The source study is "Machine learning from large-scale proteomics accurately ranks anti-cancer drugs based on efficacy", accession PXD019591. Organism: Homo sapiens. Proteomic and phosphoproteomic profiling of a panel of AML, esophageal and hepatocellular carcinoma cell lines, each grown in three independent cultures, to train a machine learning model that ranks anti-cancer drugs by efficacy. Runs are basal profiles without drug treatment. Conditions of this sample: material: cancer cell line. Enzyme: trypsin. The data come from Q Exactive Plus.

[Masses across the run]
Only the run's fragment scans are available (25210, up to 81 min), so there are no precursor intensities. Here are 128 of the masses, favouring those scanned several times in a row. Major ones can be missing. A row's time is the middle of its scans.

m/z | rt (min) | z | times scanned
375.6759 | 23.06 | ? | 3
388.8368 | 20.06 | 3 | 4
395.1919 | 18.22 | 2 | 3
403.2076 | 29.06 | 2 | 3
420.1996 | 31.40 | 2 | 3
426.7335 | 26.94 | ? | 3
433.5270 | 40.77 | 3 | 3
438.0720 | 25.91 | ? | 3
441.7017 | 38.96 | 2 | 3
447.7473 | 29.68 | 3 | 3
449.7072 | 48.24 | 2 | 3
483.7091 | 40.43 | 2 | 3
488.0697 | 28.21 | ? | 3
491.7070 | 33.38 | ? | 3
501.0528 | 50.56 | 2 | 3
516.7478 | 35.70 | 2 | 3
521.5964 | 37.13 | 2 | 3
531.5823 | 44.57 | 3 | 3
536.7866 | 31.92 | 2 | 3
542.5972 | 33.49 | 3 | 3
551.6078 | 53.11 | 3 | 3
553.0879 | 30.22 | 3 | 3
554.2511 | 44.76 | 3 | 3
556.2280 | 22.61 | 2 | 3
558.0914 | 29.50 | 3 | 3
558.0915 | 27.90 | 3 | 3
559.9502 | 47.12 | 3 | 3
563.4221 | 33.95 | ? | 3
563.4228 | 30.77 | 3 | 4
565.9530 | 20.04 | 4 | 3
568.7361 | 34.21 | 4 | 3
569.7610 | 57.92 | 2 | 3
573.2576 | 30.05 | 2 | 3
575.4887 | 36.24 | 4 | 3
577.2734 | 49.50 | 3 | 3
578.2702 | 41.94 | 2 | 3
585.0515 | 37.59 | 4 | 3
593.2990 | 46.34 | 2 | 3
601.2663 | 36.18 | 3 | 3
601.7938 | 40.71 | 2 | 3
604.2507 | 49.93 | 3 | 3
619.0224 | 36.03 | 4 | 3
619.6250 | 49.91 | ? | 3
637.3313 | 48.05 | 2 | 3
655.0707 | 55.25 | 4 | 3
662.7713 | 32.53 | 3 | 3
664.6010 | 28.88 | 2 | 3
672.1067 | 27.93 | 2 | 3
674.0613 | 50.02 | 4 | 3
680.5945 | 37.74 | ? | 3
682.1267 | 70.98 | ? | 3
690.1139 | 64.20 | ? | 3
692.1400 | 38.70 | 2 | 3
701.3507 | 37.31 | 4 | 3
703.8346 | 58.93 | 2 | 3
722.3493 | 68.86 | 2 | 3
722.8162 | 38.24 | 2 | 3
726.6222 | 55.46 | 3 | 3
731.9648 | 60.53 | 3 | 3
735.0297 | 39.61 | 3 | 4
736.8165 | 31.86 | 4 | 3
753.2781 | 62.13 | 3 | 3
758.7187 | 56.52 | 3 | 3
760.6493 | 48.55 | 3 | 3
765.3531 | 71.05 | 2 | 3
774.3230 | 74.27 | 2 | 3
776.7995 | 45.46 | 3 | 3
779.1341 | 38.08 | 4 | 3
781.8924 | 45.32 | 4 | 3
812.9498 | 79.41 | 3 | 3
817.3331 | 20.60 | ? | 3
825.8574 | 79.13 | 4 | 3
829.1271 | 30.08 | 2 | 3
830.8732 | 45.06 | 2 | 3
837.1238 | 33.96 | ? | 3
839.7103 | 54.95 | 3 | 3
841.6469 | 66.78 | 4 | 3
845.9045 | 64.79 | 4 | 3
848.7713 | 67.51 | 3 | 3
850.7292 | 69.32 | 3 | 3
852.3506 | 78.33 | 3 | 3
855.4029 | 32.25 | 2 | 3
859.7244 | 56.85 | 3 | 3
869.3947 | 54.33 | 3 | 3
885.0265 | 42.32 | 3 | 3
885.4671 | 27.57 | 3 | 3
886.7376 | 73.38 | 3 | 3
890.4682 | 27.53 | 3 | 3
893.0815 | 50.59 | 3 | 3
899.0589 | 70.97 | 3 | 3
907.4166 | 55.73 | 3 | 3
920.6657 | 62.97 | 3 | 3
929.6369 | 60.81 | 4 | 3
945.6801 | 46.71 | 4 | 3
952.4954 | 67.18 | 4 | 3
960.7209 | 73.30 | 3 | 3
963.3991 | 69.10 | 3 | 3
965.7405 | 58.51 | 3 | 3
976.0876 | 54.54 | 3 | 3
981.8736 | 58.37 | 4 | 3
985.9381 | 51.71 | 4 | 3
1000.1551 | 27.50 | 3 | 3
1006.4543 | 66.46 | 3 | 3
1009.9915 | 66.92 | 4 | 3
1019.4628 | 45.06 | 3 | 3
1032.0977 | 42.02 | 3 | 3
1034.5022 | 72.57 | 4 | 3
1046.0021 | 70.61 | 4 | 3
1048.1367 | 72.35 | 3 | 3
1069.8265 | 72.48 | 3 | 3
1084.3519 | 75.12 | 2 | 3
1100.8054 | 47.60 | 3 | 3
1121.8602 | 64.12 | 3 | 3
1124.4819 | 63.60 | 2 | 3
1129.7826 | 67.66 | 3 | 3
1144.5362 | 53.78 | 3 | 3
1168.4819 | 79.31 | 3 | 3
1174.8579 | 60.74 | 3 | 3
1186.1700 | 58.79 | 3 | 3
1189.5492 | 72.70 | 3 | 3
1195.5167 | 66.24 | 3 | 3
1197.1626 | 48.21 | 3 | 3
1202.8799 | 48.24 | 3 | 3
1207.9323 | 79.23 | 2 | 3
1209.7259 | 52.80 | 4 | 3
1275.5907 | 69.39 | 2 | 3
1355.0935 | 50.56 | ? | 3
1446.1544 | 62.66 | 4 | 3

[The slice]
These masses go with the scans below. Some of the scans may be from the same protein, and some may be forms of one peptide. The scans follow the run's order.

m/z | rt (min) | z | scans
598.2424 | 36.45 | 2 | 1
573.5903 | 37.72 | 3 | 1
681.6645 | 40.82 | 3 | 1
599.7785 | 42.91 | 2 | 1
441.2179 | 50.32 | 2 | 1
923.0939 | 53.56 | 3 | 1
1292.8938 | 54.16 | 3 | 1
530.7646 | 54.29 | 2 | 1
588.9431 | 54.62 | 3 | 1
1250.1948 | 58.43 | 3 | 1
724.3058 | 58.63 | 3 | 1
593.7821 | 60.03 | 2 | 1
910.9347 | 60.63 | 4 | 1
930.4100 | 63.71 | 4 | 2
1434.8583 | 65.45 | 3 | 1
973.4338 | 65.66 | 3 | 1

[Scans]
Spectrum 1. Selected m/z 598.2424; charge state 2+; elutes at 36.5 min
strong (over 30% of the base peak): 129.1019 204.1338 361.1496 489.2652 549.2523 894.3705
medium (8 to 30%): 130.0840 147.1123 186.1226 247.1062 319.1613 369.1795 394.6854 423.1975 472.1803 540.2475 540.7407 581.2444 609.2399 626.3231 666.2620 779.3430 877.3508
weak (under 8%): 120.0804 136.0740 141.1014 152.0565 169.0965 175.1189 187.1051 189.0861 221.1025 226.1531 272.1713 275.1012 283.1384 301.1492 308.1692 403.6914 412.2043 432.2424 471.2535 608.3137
Hits:
1. [-17.0265]-QYS[+79.9663]QHGLDGK	very high, 99%
Protein: Exocyst complex component 7 (EXOC7, Q9UPT5)
Fragment matches:
ion	m/z
y1-H2O	129.1019
y1-NH3	130.0840
imm(Y)	136.0740
y1	147.1123
y2-H2O	186.1226
y2-NH3	187.1051
y2	204.1338
a2	247.1062
b2	275.1012
y3-H2O	301.1492
int(HGL)	308.1692
y3	319.1613
y7-NH3²⁺	369.1795
y8-H3PO4²⁺	412.2043
int(HGLD)	423.1975
y4	432.2424
y5-H2O	471.2535
b4-H3PO4	472.1803
y5	489.2652
precursor-H3PO4²⁺	549.2523
y6-H2O	608.3137
b5-H3PO4	609.2399
y6	626.3231
b6-H3PO4	666.2620
b7-H3PO4	779.3430
b8-H3PO4	894.3705

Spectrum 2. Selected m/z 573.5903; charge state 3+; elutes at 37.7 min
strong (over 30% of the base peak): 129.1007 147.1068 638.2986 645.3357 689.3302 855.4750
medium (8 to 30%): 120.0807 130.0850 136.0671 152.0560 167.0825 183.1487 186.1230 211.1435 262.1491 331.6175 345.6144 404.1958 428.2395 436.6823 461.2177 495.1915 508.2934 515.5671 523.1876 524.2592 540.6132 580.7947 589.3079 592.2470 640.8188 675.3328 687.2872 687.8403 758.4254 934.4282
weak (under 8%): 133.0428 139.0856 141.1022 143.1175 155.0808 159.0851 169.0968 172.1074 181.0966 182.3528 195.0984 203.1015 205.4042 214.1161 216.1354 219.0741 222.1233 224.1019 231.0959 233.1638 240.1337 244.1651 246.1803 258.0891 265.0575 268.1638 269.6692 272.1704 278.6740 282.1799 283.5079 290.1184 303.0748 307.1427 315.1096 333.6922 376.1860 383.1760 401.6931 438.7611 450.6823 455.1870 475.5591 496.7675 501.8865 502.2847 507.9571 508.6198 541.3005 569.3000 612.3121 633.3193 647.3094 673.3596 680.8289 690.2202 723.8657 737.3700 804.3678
Hits:
1. SSPS[+79.9663]GSSGHPLALGPC[+57.0215]K	high, 90%
2. SS[+79.9663]PSGSSGHPLALGPC[+57.0215]K	very low, 5%
Protein: Adhesion G protein-coupled receptor A2 (ADGRA2, Q96PE1)
Fragment matches for the leading candidate:
ion	m/z
y1-H2O	129.1007
y1-NH3	130.0850
imm(C(cam))	133.0428
int(LGP)	268.1638
int(PLA)	282.1799
y2-NH3	290.1184
y2	307.1427
int(GPC[+57.0215])	315.1096
y3	404.1958
y8²⁺	428.2395
y4	461.2177
y9²⁺	496.7675
y15³⁺	515.5671
b13-H3PO4²⁺	580.7947
y12²⁺	612.3121
y13²⁺	640.8188
y6	645.3357
y14-H3PO4²⁺	675.3328
y15-H3PO4²⁺	723.8657
y7	758.4254
y8	855.4750

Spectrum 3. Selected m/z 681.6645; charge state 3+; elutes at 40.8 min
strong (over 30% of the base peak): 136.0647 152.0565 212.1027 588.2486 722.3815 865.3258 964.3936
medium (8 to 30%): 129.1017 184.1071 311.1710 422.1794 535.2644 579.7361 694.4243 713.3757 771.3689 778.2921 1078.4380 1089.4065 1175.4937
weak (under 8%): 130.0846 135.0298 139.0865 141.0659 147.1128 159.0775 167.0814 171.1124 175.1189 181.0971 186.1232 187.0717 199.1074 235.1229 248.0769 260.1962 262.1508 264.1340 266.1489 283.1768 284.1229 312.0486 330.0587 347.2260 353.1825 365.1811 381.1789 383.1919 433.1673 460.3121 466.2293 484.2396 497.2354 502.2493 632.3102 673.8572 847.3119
Hits:
1. TPTTTPPETQQS[+79.9663]PHLSLK	high, 85%
2. something unlisted	very low, 15%
Protein: Shugoshin 1 (SGO1, Q5FBB7)
Fragment matches:
ion	m/z
y1-H2O	129.1017
y1-NH3	130.0846
y1	147.1128
a2	171.1124
b2-H2O	181.0971
b2	199.1074
y2	260.1962
y3	347.2260
b4-H2O	383.1919
y4	460.3121
b5-H2O	484.2396
b5	502.2493
y12-H3PO4²⁺	673.8572
y6	694.4243
y13-H3PO4²⁺	722.3815
y13²⁺	771.3689

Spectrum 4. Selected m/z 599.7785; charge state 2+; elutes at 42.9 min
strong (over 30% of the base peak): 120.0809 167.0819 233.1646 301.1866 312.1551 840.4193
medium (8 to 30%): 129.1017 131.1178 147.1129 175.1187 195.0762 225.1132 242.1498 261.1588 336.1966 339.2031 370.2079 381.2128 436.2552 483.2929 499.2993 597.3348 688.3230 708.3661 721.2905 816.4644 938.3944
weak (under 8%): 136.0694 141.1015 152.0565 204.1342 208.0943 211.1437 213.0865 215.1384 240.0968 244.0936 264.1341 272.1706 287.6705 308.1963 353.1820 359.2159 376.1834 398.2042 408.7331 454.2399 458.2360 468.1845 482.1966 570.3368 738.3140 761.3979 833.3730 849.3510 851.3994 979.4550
Hits:
1. FIDQNLS[+79.9663]PGK	very high, 99%
Protein: Transcription factor Dp-1 (TFDP1, Q14186)
Fragment matches:
ion	m/z
imm(F)	120.0809
y1-H2O	129.1017
y1	147.1129
y2	204.1342
a2	233.1646
y5-H3PO4²⁺	242.1498
int(DQ)	244.0936
b2	261.1588
y3	301.1866
y4-H3PO4	370.2079
b3	376.1834
y4	468.1845
y5-H3PO4	483.2929
y6-H3PO4	597.3348
y8-H3PO4	840.4193
y8	938.3944

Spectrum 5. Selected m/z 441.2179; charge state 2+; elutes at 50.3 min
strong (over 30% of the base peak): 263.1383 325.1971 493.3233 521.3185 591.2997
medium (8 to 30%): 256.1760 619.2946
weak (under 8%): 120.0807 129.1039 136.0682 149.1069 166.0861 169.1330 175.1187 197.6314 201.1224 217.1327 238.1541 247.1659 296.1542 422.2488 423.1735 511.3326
Hits:
1. RVS[+79.9663]PVPF	very high, 99%
Protein: Mitogen-activated protein kinase kinase kinase 1 (MAP3K1, Q13233)
Fragment matches:
ion	m/z
imm(F)	120.0807
y1	166.0861
b2	256.1760
y2	263.1383
b3-H3PO4	325.1971
b4-H3PO4	422.2488
b3	423.1735
b5-H3PO4	521.3185
a5	591.2997
b5	619.2946

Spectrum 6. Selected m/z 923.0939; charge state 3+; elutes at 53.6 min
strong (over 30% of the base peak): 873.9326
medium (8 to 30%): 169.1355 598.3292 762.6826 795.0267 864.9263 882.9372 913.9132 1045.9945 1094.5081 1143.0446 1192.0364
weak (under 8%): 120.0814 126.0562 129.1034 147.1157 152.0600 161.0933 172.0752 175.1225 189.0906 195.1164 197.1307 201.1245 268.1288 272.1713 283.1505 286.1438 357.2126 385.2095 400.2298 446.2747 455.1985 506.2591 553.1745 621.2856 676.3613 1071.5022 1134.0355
Hits:
1. STPVPPPVDDTWLQSASSHS[+79.9663]PTPQR	low, 50%
2. STPVPPPVDDTWLQSASS[+79.9663]HSPTPQR	very low, 15%
3. STPVPPPVDDTWLQSAS[+79.9663]SHSPTPQR	very low, 10%
4. STPVPPPVDDTWLQS[+79.9663]ASSHSPTPQR	very low, 10%
5. something unlisted	very low, 15%
Protein: Dynamin-2 (DNM2, P50570)
Fragment matches for the leading candidate:
ion	m/z
a2	161.0933
b2	189.0906
b3-H2O	268.1288
b3	286.1438
a4	357.2126
b4	385.2095
y3	400.2298
int(PPPVD)	506.2591
y5	598.3292
int(PPPVDD)	621.2856
b7	676.3613
y19-H3PO4²⁺	1045.9945
y20-H3PO4²⁺	1094.5081
y21-H3PO4²⁺	1143.0446
y21²⁺	1192.0364

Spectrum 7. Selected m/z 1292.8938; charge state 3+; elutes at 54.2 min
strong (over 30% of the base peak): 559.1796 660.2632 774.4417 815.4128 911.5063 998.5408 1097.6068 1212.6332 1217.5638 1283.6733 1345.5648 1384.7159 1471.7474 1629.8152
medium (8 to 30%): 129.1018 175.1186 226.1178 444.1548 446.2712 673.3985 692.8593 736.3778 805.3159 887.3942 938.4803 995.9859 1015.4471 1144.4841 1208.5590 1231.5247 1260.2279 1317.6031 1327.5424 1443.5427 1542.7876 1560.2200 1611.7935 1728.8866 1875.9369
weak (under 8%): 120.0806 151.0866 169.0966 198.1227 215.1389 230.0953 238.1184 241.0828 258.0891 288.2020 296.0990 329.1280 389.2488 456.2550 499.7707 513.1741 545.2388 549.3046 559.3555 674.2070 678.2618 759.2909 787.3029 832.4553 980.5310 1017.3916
Hits:
1. KS[+79.9663]MSEDGGLQESNPC[+57.0215]ADDFVSASTADVSHTNLGTIR	moderate, 80%
2. KSMS[+79.9663]EDGGLQESNPC[+57.0215]ADDFVSASTADVSHTNLGTIR	very low, 15%
Protein: Late secretory pathway protein AVL9 homolog (AVL9, Q8NBF6)
Fragment matches for the leading candidate:
ion	m/z
imm(F)	120.0806
y1	175.1186
b2-H3PO4	198.1227
int(TI)	215.1389
int(PC[+57.0215]-CO)	230.0953
int(PC[+57.0215])	258.0891
y2	288.2020
b2	296.0990
int(PC[+57.0215]A)	329.1280
y3	389.2488
int(PC[+57.0215]AD)	444.1548
y4	446.2712
y8²⁺	456.2550
y9²⁺	499.7707
b5-H3PO4	545.2388
y10²⁺	549.3046
int(PC[+57.0215]ADD)	559.1796
y5	559.3555
b6-H3PO4	660.2632
y6	673.3985
y13²⁺	692.8593
y14²⁺	736.3778
y7	774.4417
y16²⁺	815.4128
b9-H3PO4	887.3942
y8	911.5063
y18²⁺	938.4803
y9-H2O	980.5310
y19²⁺	995.9859
y9	998.5408
b10-H3PO4	1015.4471
y10	1097.6068
b11-H3PO4	1144.4841
y23-H2O²⁺	1208.5590
y11	1212.6332
y23²⁺	1217.5638
b12-H3PO4	1231.5247
precursor-H3PO4³⁺	1260.2279
y12	1283.6733
b13-H3PO4	1345.5648
y13	1384.7159
b13	1443.5427
y14	1471.7474
y15	1542.7876
y30²⁺	1560.2200
y16-H2O	1611.7935
y16	1629.8152
y17	1728.8866
y18	1875.9369

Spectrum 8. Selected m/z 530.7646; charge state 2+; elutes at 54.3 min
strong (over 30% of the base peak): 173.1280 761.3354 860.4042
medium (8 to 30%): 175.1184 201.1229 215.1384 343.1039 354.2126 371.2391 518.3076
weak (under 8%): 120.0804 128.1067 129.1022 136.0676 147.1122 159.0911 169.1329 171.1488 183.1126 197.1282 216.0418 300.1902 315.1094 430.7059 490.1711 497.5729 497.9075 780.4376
Hits:
1. TVVY[+79.9663]FPVR	very high, 99%
Protein: Glutathione S-transferase P (GSTP1, P09211)
Fragment matches:
ion	m/z
imm(F)	120.0804
int(PV-CO)	169.1329
a2	173.1280
y1	175.1184
b2-H2O	183.1126
int(PV)	197.1282
b2	201.1229
imm(Y(ph))	216.0418
b3	300.1902
int(VY[+79.9663]-CO)	315.1094
int(VY[+79.9663])	343.1039
y3-NH3	354.2126
y3	371.2391
y6²⁺	430.7059
int(VY[+79.9663]F)	490.1711
y4	518.3076
y5	761.3354
y6	860.4042

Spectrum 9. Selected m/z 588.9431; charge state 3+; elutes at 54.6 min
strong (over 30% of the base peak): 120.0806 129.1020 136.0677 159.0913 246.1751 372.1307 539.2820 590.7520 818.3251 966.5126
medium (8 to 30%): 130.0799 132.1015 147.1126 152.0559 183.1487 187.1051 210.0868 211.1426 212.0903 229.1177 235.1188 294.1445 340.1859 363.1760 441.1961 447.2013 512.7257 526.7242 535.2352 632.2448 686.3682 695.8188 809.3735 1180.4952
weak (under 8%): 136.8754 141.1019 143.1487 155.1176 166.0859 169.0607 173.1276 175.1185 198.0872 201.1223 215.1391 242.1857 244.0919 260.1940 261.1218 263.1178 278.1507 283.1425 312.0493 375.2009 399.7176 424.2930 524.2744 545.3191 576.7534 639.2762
Hits:
1. KY[+79.9663]PYWPHQPIENL	high, 90%
2. KYPY[+79.9663]WPHQPIENL	very low, 10%
Protein: ATP synthase peripheral stalk subunit d, mitochondrial (ATP5PD, O75947)
Fragment matches for the leading candidate:
ion	m/z
y1	132.1015
imm(W)	159.0913
y2-NH3	229.1177
int(PIE)	340.1859
int(PHQ)	363.1760
b2	372.1307
int(PYW)	447.2013
b7²⁺	526.7242
b8²⁺	590.7520
b4	632.2448
b9²⁺	639.2762
b10²⁺	695.8188
int(PYWPHQ)	809.3735
b5	818.3251
b8	1180.4952

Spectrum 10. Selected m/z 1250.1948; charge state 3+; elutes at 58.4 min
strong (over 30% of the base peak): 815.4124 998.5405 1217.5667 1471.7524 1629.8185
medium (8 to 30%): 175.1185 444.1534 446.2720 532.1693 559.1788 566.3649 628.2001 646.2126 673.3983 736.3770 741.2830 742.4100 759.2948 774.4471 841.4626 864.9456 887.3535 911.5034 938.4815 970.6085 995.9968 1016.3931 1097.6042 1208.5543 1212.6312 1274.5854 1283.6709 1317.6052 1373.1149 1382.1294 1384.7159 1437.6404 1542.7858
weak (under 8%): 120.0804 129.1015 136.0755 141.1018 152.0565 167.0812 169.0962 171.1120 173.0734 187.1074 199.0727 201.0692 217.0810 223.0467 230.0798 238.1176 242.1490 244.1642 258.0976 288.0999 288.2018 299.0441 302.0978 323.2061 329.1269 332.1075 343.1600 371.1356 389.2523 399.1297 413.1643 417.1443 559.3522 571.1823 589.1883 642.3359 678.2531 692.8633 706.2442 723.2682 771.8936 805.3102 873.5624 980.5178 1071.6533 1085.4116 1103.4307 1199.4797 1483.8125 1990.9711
Hits:
1. SMS[+79.9663]EDGGLQESNPC[+57.0215]ADDFVSASTADVSHTNLGTIR	low, 60%
2. S[+79.9663]MSEDGGLQESNPC[+57.0215]ADDFVSASTADVSHTNLGTIR	very low, 35%
Protein: Late secretory pathway protein AVL9 homolog (AVL9, Q8NBF6)
Fragment matches for the leading candidate:
ion	m/z
imm(F)	120.0804
int(VS-H2O)	169.0962
int(GL)	171.1120
y1	175.1185
int(VS)	187.1074
int(ES-H2O)	199.0727
b2-H2O	201.0692
int(ES)	217.0810
int(LQ)	242.1490
b3-H3PO4	288.0999
y2	288.2018
int(MS[+79.9663])	299.0441
int(EDG)	302.0978
int(PC[+57.0215]A)	329.1269
int(DGGL)	343.1600
y3	389.2523
b4-H3PO4	417.1443
int(PC[+57.0215]AD)	444.1534
y4	446.2720
b5-H3PO4	532.1693
int(PC[+57.0215]ADD)	559.1788
y5	559.3522
b6-H3PO4	589.1883
y12²⁺	642.3359
b7-H3PO4	646.2126
y6	673.3983
y13²⁺	692.8633
int(PC[+57.0215]ADDF)	706.2442
y14²⁺	736.3770
b8-H3PO4	759.2948
y15²⁺	771.8936
y7	774.4471
y16²⁺	815.4124
y17²⁺	864.9456
b9-H3PO4	887.3535
y8	911.5034
y18²⁺	938.4815
y9-H2O	980.5178
y19²⁺	995.9968
y9	998.5405
b10-H3PO4	1016.3931
y10	1097.6042
b11-H3PO4	1103.4307
y23-H2O²⁺	1208.5543
y11	1212.6312
y23²⁺	1217.5667
y24²⁺	1274.5854
y12	1283.6709
y13	1384.7159
y27-H2O²⁺	1437.6404
y14	1471.7524
y15	1542.7858
y16	1629.8185
y19	1990.9711

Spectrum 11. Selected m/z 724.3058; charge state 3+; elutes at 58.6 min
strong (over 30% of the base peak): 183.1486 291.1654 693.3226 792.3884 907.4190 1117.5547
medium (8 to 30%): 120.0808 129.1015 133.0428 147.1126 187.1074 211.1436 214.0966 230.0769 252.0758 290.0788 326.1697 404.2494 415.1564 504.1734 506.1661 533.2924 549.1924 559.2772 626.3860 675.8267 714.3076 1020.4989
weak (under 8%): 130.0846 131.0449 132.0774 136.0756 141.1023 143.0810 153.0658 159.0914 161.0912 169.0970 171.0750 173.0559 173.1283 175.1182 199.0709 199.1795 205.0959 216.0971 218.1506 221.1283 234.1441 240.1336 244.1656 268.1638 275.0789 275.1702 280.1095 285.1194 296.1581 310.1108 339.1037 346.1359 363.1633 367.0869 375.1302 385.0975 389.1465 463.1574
Hits:
1. [+43.0058]-STNC[+57.0215]FGDNDPIDVC[+57.0215]EIGSK	moderate, 75%
2. something unlisted	very low, 25%
Protein: Inorganic pyrophosphatase 2, mitochondrial (PPA2, Q9H2U2), if the peptide is right
Fragment matches:
ion	m/z
imm(F)	120.0808
y1-H2O	129.1015
y1-NH3	130.0846
b1	131.0449
imm(C(cam))	133.0428
y1	147.1126
int(GD)	173.0559
int(PI-CO)	183.1486
int(FG)	205.0959
int(PI)	211.1436
int(TN)	216.0971
int(DN)	230.0769
y2	234.1441
int(NC[+57.0215])	275.0789
int(C[+57.0215]E)	290.0788
y3	291.1654
int(DPI)	326.1697
b3	346.1359
int(DVC[+57.0215])	375.1302
int(VC[+57.0215]E)	389.1465
y4	404.2494
int(DVC[+57.0215]E)	504.1734
b4	506.1661
y5	533.2924
y10²⁺	559.2772
y6	693.3226
int(PIDVC[+57.0215]E)	714.3076
y7	792.3884
y8	907.4190
y9	1020.4989
y10	1117.5547

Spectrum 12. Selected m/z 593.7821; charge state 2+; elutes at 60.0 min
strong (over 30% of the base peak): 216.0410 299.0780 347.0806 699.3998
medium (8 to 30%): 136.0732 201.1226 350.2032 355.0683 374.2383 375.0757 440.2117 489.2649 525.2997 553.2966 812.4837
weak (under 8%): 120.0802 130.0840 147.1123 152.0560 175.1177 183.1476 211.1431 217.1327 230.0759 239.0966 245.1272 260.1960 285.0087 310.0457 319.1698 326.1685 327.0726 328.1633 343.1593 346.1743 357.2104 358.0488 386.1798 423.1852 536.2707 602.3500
Hits:
1. Y[+79.9663]MLPLDNLK	very high, 99%
Protein: Dynamin-2 (DNM2, P50570) (or a close relative)
Fragment matches:
ion	m/z
y1-NH3	130.0840
imm(Y)	136.0732
y1	147.1123
int(LP-CO)	183.1476
int(LP)	211.1431
a1	216.0410
int(DN)	230.0759
y2	260.1960
int(PLD)	326.1685
int(LDN)	343.1593
a2	347.0806
y6²⁺	350.2032
y3-NH3	357.2104
y3	374.2383
b2	375.0757
int(PLDN)	440.2117
y4	489.2649
int(PLDNL)	553.2966
y5	602.3500
y6	699.3998
y7	812.4837

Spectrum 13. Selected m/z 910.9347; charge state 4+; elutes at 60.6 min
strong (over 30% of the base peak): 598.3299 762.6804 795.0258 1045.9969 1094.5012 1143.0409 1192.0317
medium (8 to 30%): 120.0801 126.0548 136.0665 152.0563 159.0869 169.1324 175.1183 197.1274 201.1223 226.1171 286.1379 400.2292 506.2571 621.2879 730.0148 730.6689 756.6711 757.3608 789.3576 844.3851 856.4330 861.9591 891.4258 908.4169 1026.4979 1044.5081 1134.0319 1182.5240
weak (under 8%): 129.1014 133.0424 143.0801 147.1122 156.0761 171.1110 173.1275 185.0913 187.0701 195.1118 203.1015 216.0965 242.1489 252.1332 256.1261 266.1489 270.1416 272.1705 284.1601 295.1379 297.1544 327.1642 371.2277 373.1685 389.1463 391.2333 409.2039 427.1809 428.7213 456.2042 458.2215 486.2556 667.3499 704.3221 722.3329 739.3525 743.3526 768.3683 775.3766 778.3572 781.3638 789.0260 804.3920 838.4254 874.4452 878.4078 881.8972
Hits:
1. IGDISTSTVSTPVPPPVDDTWLQSASSHS[+79.9663]PTPQR	high, 85%
2. something unlisted	very low, 15%
Protein: Dynamin-2 (DNM2, P50570)
Fragment matches:
ion	m/z
int(PV-CO)	169.1324
b2	171.1110
int(IS-CO)	173.1275
y1	175.1183
int(PP)	195.1118
int(PV)	197.1274
int(IS)	201.1223
int(QS)	216.0965
int(PQ)	226.1171
int(LQ)	242.1489
b3	286.1379
int(TPQ)	327.1642
int(GDIS)	373.1685
int(PVPP)	391.2333
y3	400.2292
int(PPVD)	409.2039
int(PVDD)	427.1809
b5	486.2556
int(PPPVD)	506.2571
y5	598.3299
int(PPPVDD)	621.2879
y6-H3PO4	667.3499
b8-H2O	757.3608
y20³⁺	762.6804
b8	775.3766
y21³⁺	795.0258
b9-H2O	856.4330
b9	874.4452
y15²⁺	881.8972
y8-H3PO4	891.4258
b11-H2O	1044.5081
y19-H3PO4²⁺	1045.9969
y21-H3PO4²⁺	1143.0409
y21²⁺	1192.0317

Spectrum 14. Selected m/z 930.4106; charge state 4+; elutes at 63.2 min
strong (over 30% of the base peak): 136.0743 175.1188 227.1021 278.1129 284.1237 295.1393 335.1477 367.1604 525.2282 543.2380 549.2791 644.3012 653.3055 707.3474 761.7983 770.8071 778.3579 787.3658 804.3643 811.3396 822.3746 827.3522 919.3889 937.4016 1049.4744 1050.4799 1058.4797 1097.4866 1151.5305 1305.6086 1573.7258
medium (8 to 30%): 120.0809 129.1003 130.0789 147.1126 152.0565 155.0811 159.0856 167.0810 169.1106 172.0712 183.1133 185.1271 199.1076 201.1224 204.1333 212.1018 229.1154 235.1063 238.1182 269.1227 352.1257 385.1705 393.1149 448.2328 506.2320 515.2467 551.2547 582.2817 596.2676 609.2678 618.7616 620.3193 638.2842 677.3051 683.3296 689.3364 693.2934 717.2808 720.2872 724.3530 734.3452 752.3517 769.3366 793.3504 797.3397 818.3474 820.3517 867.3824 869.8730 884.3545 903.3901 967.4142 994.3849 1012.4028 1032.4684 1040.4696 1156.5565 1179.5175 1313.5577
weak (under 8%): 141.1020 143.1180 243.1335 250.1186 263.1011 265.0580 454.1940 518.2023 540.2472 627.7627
Hits:
1. LAS[+79.9663]PSGSTSS[+79.9663]GLEVVAPEGTSAPGGGPGTLDDSATIC[+57.0215]R	low, 40%
2. LAS[+79.9663]PSGSTS[+79.9663]SGLEVVAPEGTSAPGGGPGTLDDSATIC[+57.0215]R	very low, 25%
3. something unlisted	very low, 35%
Protein: Transcription intermediary factor 1-beta (TRIM28, Q13263), if the peptide is right
Fragment matches for the leading candidate:
ion	m/z
int(PG)	155.0811
int(GGG)	172.0712
y1	175.1188
b2	185.1271
int(PE-CO)	199.1076
int(EV-CO)	201.1224
int(PGG)	212.1018
int(PE)	227.1021
int(EV)	229.1154
int(LE)	243.1335
int(S[+79.9663]P)	265.0580
int(PGGG)	269.1227
int(PEG)	284.1237
y2	335.1477
b3	352.1257
int(PEGT)	385.1705
y3	448.2328
b5-H2O	518.2023
int(PEGTSA)	543.2380
y4	549.2791
b7-H3PO4	582.2817
y11-NH3²⁺	596.2676
y5	620.3193
y12-H2O²⁺	644.3012
y12²⁺	653.3055
b8-H3PO4	683.3296
y6-H2O	689.3364
y6	707.3474
y16-H2O²⁺	778.3579
y16²⁺	787.3658
y7-H2O	804.3643
y7	822.3746
y8-H2O	919.3889
y8	937.4016
b11-H3PO4	994.3849
y9-H2O	1032.4684
y22-H2O²⁺	1049.4744
y9	1050.4799
y22²⁺	1058.4797
y10	1151.5305
y12	1305.6086
y16	1573.7258

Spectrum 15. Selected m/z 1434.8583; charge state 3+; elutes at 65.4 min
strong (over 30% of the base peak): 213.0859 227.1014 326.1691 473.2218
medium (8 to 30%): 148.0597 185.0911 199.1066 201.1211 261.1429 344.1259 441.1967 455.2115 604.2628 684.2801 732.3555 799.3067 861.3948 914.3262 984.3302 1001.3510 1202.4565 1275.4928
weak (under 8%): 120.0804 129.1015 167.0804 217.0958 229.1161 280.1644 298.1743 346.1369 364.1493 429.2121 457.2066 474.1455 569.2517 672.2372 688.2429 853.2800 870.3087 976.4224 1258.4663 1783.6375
Hits:
1. FSEMM[+15.9949]NNMGGDEDVDLPEVDGADDDSQDS[+79.9663]DDEKMPDLE	low, 55%
2. FSEM[+15.9949]MNNMGGDEDVDLPEVDGADDDSQDS[+79.9663]DDEKMPDLE	very low, 35%
3. something unlisted	very low, 10%
Protein: Prostaglandin E synthase 3 (PTGES3, Q15185)
Fragment matches for the leading candidate:
ion	m/z
imm(F)	120.0804
y1	148.0597
int(PD-CO)	185.0911
int(PE-CO)	199.1066
int(DL-CO)	201.1211
int(PD)	213.0859
b2-H2O	217.0958
int(PE)	227.1014
int(DL)	229.1161
y2	261.1429
int(DLP)	326.1691
int(MPD)	344.1259
b3-H2O	346.1369
b3	364.1493
int(PEVD)	441.1967
y4-H2O	455.2115
int(MPDL)	457.2066
y4	473.2218
int(PEVDGA)	569.2517
y5	604.2628
y6	732.3555
b7-NH3	853.2800
y7	861.3948
b7	870.3087
y8	976.4224
b8-NH3	984.3302
b8	1001.3510
y22-H3PO4²⁺	1202.4565
y11-H3PO4	1275.4928
b16-H2O	1783.6375

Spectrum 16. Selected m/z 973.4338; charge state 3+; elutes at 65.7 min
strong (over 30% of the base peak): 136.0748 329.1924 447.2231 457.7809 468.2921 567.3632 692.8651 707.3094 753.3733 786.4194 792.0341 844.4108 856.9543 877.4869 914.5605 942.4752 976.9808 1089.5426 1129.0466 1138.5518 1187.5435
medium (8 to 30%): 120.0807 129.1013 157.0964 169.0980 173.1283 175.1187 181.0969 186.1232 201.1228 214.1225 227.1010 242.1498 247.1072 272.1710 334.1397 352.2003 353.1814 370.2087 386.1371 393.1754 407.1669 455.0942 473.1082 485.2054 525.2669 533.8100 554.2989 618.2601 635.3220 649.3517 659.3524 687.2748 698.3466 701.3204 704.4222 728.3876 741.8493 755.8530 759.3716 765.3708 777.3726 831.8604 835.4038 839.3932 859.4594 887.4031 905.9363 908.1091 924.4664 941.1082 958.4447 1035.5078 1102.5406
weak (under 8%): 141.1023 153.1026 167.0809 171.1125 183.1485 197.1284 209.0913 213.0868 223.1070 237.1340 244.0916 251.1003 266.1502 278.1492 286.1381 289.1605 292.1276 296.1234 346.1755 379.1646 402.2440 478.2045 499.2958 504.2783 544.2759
Hits:
1. ISYT[+79.9663]PPES[+79.9663]PVPSYAS[+79.9663]STPLHVPVPR	very low, 35%
2. ISYT[+79.9663]PPES[+79.9663]PVPSY[+79.9663]ASSTPLHVPVPR	very low, 30%
3. ISYT[+79.9663]PPES[+79.9663]PVPSYASST[+79.9663]PLHVPVPR	very low, 15%
4. ISYT[+79.9663]PPES[+79.9663]PVPSYASS[+79.9663]TPLHVPVPR	very low, 10%
Protein: Transcription factor ETV6 (ETV6, P41212)
Fragment matches for the leading candidate:
ion	m/z
imm(Y)	136.0748
a2	173.1283
y1	175.1187
y3²⁺	186.1232
b2	201.1228
y2	272.1710
int(STP)	286.1381
b3-H2O	346.1755
b4-H3PO4	447.2231
y8²⁺	457.7809
y4	468.2921
y9-H2O²⁺	499.2958
b5-H3PO4	544.2759
y5	567.3632
y11²⁺	635.3220
int(PPES[+79.9663]PV)	687.2748
y6	704.4222
y15-H2O²⁺	835.4038
y15²⁺	844.4108
y8	914.5605
y17²⁺	942.4752
y18-H3PO4²⁺	976.9808
y21-H3PO4²⁺	1138.5518
y21²⁺	1187.5435

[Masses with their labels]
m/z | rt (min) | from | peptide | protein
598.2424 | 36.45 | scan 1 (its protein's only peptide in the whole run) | [-17.0265]-QYS[+79.9663]QHGLDGK | EXOC7 (rests on one peptide)
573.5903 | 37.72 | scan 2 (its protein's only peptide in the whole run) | SSPS[+79.9663]GSSGHPLALGPC[+57.0215]K (site uncertain) | ADGRA2 (rests on one peptide)
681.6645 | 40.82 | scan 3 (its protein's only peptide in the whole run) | TPTTTPPETQQS[+79.9663]PHLSLK | SGO1 (rests on one peptide)
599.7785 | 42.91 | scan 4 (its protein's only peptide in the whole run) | FIDQNLS[+79.9663]PGK | TFDP1 (rests on one peptide)
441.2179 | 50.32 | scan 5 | RVS[+79.9663]PVPF | MAP3K1
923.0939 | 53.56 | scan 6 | STPVPPPVDDTWLQSASSHS[+79.9663]PTPQR (site uncertain) | DNM2
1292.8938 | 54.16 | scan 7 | KS[+79.9663]MSEDGGLQESNPC[+57.0215]ADDFVSASTADVSHTNLGTIR (site uncertain) | AVL9
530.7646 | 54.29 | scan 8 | TVVY[+79.9663]FPVR | GSTP1
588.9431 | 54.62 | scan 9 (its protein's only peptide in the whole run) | KY[+79.9663]PYWPHQPIENL (site uncertain) | ATP5PD (rests on one peptide)
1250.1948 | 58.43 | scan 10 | SMS[+79.9663]EDGGLQESNPC[+57.0215]ADDFVSASTADVSHTNLGTIR (site uncertain) | AVL9
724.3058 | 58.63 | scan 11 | [+43.0058]-STNC[+57.0215]FGDNDPIDVC[+57.0215]EIGSK (uncertain) | PPA2, if the peptide is right
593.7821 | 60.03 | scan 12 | Y[+79.9663]MLPLDNLK | DNM2 (or a close relative)
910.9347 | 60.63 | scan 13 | IGDISTSTVSTPVPPPVDDTWLQSASSHS[+79.9663]PTPQR | DNM2
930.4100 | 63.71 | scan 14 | LAS[+79.9663]PSGSTSS[+79.9663]GLEVVAPEGTSAPGGGPGTLDDSATIC[+57.0215]R (only a guess) | TRIM28, if the peptide is right
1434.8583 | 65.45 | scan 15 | FSEMM[+15.9949]NNMGGDEDVDLPEVDGADDDSQDS[+79.9663]DDEKMPDLE (site uncertain) | PTGES3
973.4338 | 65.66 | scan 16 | ISYT[+79.9663]PPES[+79.9663]PVPSYAS[+79.9663]STPLHVPVPR (site uncertain) | ETV6

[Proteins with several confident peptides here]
- Scans 6, 12 and 13: 3 peptides of Dynamin-2 (DNM2, P50570). These scans cover residues 563-571 and 736-769 of its 870 residues. 1 of the peptides could also come from a close relative.
- Scans 7 and 10: 2 peptides of Late secretory pathway protein AVL9 homolog (AVL9, Q8NBF6). These scans cover residues 243-278 of its 648 residues.